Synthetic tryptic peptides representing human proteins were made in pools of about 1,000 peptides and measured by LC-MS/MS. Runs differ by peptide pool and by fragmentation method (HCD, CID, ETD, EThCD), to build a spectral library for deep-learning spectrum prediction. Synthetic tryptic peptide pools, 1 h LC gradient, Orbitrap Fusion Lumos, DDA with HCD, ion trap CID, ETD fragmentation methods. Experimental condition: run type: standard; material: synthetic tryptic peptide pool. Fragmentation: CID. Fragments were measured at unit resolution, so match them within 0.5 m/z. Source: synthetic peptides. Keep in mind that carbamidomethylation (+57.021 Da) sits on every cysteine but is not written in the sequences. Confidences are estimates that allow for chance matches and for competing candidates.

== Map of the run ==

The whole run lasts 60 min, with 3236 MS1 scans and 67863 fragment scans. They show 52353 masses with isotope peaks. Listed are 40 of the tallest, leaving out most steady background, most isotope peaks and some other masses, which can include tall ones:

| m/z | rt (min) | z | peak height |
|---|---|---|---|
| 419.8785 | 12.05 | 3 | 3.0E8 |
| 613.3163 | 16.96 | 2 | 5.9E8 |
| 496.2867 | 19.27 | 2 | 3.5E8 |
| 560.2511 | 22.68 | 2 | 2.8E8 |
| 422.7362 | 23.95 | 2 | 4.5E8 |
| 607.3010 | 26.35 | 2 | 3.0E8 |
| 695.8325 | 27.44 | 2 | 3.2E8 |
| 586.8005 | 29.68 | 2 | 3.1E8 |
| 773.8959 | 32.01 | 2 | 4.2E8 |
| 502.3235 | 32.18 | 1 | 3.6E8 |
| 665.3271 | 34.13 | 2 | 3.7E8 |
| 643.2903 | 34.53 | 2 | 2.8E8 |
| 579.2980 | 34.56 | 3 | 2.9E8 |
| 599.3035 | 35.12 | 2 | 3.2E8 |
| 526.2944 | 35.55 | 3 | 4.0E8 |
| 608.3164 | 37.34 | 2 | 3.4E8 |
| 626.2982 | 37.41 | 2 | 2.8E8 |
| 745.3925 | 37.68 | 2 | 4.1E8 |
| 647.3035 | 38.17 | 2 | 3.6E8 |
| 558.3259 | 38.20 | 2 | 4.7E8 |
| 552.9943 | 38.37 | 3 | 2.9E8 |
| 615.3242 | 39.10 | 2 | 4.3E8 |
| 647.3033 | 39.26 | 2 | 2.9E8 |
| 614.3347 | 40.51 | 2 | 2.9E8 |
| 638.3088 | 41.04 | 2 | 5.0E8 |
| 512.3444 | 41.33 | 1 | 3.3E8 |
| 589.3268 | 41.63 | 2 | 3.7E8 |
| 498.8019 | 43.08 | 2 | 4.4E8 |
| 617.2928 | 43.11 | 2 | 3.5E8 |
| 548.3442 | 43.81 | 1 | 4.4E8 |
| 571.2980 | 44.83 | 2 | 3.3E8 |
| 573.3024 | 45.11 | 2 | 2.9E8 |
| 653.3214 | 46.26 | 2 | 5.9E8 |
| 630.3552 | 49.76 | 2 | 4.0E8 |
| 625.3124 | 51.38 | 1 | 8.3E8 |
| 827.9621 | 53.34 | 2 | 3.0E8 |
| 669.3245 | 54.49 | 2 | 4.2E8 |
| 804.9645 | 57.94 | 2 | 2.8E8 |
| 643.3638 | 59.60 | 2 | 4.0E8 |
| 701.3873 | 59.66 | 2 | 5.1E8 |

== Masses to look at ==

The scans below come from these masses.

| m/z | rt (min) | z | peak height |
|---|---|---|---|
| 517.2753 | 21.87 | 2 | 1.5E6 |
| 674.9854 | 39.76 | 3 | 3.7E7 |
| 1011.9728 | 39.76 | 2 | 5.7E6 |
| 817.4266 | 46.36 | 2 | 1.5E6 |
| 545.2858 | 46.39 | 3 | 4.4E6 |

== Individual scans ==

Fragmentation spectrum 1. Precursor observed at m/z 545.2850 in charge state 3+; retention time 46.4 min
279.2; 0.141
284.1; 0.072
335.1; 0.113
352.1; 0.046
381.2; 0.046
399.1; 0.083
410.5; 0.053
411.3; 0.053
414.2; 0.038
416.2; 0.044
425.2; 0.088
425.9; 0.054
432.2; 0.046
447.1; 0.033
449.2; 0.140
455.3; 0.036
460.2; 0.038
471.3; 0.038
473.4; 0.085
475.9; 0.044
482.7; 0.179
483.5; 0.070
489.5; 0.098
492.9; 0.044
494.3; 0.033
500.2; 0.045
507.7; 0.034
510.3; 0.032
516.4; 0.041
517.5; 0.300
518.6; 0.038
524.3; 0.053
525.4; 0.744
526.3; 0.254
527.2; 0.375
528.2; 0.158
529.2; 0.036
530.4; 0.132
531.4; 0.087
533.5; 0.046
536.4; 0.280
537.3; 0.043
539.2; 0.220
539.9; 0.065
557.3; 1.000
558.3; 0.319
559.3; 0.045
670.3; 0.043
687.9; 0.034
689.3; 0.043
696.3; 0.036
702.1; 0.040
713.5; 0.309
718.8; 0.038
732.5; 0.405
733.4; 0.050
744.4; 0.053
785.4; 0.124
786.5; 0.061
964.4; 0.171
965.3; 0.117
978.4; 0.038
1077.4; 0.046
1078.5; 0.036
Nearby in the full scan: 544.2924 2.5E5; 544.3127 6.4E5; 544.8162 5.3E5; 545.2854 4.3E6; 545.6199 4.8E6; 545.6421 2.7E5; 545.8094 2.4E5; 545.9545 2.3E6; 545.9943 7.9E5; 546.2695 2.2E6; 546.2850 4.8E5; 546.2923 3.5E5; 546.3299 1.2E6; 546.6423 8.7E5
Interpretation: AVSHFFCDIPSLLK
ID confidence: 0.99
Next best: -
Fragment assignments:
460.2 y_4
557.3 y_5
279.2 y_5²⁺
670.3 y_6
785.4 y_7
473.4 y_8²⁺
732.5 y_12²⁺
689.3 b_6
425.2 b_7²⁺
964.4 b_8
482.7 b_8²⁺
1077.4 b_9
687.9 b_12²⁺
744.4 b_13²⁺
524.3 b_5-H2O
530.4 b_9-H2O²⁺
558.3 y_5 13C
786.5 y_7 13C
965.3 b_8 13C
1078.5 b_9 13C

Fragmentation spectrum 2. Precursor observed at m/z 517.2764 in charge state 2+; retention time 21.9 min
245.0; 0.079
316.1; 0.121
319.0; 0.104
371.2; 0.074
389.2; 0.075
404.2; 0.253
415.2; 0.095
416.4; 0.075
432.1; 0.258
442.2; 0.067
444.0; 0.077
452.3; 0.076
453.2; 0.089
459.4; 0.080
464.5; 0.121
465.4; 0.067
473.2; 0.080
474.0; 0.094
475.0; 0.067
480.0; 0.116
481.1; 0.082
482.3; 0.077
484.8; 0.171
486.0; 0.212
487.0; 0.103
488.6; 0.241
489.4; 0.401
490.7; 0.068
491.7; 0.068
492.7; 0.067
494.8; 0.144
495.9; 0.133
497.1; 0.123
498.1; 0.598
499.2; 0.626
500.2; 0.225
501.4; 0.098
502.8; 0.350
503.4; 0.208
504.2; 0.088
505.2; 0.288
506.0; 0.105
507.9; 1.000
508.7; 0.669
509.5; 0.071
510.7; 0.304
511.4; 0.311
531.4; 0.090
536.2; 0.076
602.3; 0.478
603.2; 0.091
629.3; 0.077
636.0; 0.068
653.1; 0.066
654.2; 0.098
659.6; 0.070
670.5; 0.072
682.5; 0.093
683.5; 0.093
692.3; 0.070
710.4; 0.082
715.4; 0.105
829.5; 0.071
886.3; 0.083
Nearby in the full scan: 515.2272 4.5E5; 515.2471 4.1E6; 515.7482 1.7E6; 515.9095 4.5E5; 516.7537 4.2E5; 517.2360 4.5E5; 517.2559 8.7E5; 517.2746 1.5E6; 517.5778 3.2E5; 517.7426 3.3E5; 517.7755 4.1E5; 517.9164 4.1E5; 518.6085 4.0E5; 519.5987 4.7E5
Interpretation: FGNIVNQNK
ID confidence: 0.99
Next best: -
Fragment assignments:
389.2 y_3
602.3 y_5
715.4 y_6
829.5 y_7
886.3 y_8
319.0 b_3
432.1 b_4
531.4 b_5
371.2 y_3-H2O
415.2 b_4-NH3 or y_7²⁺
507.9 parent-H2O²⁺
603.2 y_5 13C

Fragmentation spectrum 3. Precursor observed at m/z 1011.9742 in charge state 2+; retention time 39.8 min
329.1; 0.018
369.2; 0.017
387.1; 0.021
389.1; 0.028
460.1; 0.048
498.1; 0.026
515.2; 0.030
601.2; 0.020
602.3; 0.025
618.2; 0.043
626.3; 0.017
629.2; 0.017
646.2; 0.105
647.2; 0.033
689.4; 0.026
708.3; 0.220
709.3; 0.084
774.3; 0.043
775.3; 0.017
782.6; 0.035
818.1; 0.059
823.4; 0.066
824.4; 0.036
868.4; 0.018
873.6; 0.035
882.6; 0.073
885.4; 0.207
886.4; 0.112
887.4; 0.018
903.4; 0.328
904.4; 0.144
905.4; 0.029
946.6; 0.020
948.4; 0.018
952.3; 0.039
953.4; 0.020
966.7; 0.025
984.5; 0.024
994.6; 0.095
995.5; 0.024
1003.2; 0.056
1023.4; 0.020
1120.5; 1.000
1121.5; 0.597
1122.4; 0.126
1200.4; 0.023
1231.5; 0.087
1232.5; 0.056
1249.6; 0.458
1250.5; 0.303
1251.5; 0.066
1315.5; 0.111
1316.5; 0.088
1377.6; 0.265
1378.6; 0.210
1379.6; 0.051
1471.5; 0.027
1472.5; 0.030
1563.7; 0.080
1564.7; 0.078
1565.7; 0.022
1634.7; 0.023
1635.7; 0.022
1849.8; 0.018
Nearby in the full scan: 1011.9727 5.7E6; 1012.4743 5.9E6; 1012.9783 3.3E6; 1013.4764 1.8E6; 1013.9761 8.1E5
Interpretation: MQEAWKEPAEDCLFLR
ID confidence: 0.99
Next best: -
Fragment assignments:
708.3 y_5
823.4 y_6
952.3 y_7
1023.4 y_8
1120.5 y_9
1249.6 y_10
1377.6 y_11
689.4 y_11²⁺
1563.7 y_12
782.6 y_12²⁺
1634.7 y_13
818.1 y_13²⁺
882.6 y_14²⁺
389.1 b_3
460.1 b_4
646.2 b_5
774.3 b_6
903.4 b_7
1200.4 b_10
1315.5 b_11
1231.5 y_10-H2O
629.2 b_5-NH3
885.4 b_7-H2O
618.2 a_5
647.2 b_5 13C
709.3 y_5 13C
775.3 b_6 13C
824.4 y_6 13C
904.4 b_7 13C
953.4 y_7 13C
1121.5 y_9 13C
1250.5 y_10 13C
1316.5 b_11 13C
1378.6 y_11 13C
1564.7 y_12 13C
1635.7 y_13 13C

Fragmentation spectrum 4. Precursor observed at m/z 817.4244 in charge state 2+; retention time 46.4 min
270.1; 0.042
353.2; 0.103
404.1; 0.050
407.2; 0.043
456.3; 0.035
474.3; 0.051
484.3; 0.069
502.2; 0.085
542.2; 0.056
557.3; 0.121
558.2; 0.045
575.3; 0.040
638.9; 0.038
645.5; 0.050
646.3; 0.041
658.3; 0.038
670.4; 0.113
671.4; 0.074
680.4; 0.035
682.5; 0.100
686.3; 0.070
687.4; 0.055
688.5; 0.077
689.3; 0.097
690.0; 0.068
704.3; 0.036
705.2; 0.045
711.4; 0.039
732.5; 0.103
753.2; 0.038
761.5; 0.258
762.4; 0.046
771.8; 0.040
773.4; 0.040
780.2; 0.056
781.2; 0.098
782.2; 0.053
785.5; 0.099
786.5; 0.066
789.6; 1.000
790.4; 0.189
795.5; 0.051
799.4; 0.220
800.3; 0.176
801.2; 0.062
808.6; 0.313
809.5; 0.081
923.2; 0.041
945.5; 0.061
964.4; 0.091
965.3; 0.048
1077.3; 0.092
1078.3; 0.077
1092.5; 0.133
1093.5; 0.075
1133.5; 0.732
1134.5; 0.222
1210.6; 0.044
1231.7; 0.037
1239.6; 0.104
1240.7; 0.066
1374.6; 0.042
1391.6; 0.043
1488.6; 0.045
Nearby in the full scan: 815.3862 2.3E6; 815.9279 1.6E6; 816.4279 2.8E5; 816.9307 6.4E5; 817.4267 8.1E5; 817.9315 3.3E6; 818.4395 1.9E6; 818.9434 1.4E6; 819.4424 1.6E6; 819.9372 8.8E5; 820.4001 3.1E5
Same neutral mass as scan 1, in a different charge state and at about the same time. Shared peaks include scan 1's b_6, b_8, b_9, y_5, y_6, y_7 and y_12²⁺.
Interpretation: AVSHFFCDIPSLLK
ID confidence: 0.99
Next best: -
Fragment assignments:
557.3 y_5
670.4 y_6
785.5 y_7
945.5 y_8
1092.5 y_9
1239.6 y_10
732.5 y_12²⁺
542.2 b_5
689.3 b_6
964.4 b_8
1077.3 b_9
1374.6 b_12
808.6 parent-H2O²⁺
558.2 y_5 13C
965.3 b_8 13C
1078.3 b_9 13C
1093.5 y_9 13C
1240.7 y_10 13C

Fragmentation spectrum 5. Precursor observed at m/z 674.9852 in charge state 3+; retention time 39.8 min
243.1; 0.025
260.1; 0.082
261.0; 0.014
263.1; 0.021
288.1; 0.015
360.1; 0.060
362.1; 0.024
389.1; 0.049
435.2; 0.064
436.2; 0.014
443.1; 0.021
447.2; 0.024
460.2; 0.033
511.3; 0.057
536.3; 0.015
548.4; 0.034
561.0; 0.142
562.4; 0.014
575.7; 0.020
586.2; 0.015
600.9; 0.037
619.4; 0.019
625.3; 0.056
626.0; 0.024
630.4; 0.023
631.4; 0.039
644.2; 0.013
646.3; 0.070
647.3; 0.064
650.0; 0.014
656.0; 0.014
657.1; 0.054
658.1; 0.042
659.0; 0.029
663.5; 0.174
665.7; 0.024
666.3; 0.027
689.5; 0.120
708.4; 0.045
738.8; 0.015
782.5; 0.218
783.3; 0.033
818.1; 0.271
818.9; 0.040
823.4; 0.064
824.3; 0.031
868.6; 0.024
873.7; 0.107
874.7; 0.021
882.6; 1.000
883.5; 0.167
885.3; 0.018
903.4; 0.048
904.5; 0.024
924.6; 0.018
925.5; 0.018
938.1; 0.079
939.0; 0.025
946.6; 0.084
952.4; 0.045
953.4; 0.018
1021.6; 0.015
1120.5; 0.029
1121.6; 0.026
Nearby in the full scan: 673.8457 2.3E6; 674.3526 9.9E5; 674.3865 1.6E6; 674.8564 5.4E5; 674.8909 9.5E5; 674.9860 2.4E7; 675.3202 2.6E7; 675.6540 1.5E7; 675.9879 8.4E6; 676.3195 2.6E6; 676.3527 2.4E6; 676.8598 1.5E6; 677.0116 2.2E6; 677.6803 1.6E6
Same neutral mass as scan 3, at another charge and at about the same time. Shared peaks include scan 3's y_5, y_6, y_7, y_9, y_11²⁺, y_12²⁺, y_13²⁺ and y_14²⁺.
Interpretation: MQEAWKEPAEDCLFLR
ID confidence: 0.99
Next best: -
Fragment assignments:
288.1 y_2
435.2 y_3
548.4 y_4
708.4 y_5
823.4 y_6
952.4 y_7
1120.5 y_9
561.0 y_9²⁺
689.5 y_11²⁺
782.5 y_12²⁺
818.1 y_13²⁺
882.6 y_14²⁺
946.6 y_15²⁺
260.1 b_2
389.1 b_3
460.2 b_4
646.3 b_5
903.4 b_7
600.9 b_10²⁺
868.6 b_14²⁺
873.7 y_14-H2O²⁺
243.1 b_2-NH3
443.1 b_4-NH3
436.2 y_3 13C
824.3 y_6 13C
904.5 b_7 13C
953.4 y_7 13C
1121.6 y_9 13C

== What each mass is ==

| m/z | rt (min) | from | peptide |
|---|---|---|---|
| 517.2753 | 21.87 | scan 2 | FGNIVNQNK |
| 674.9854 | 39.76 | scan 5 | MQEAWKEPAEDCLFLR |
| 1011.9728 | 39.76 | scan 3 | MQEAWKEPAEDCLFLR |
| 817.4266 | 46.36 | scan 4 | AVSHFFCDIPSLLK |
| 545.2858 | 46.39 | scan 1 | AVSHFFCDIPSLLK |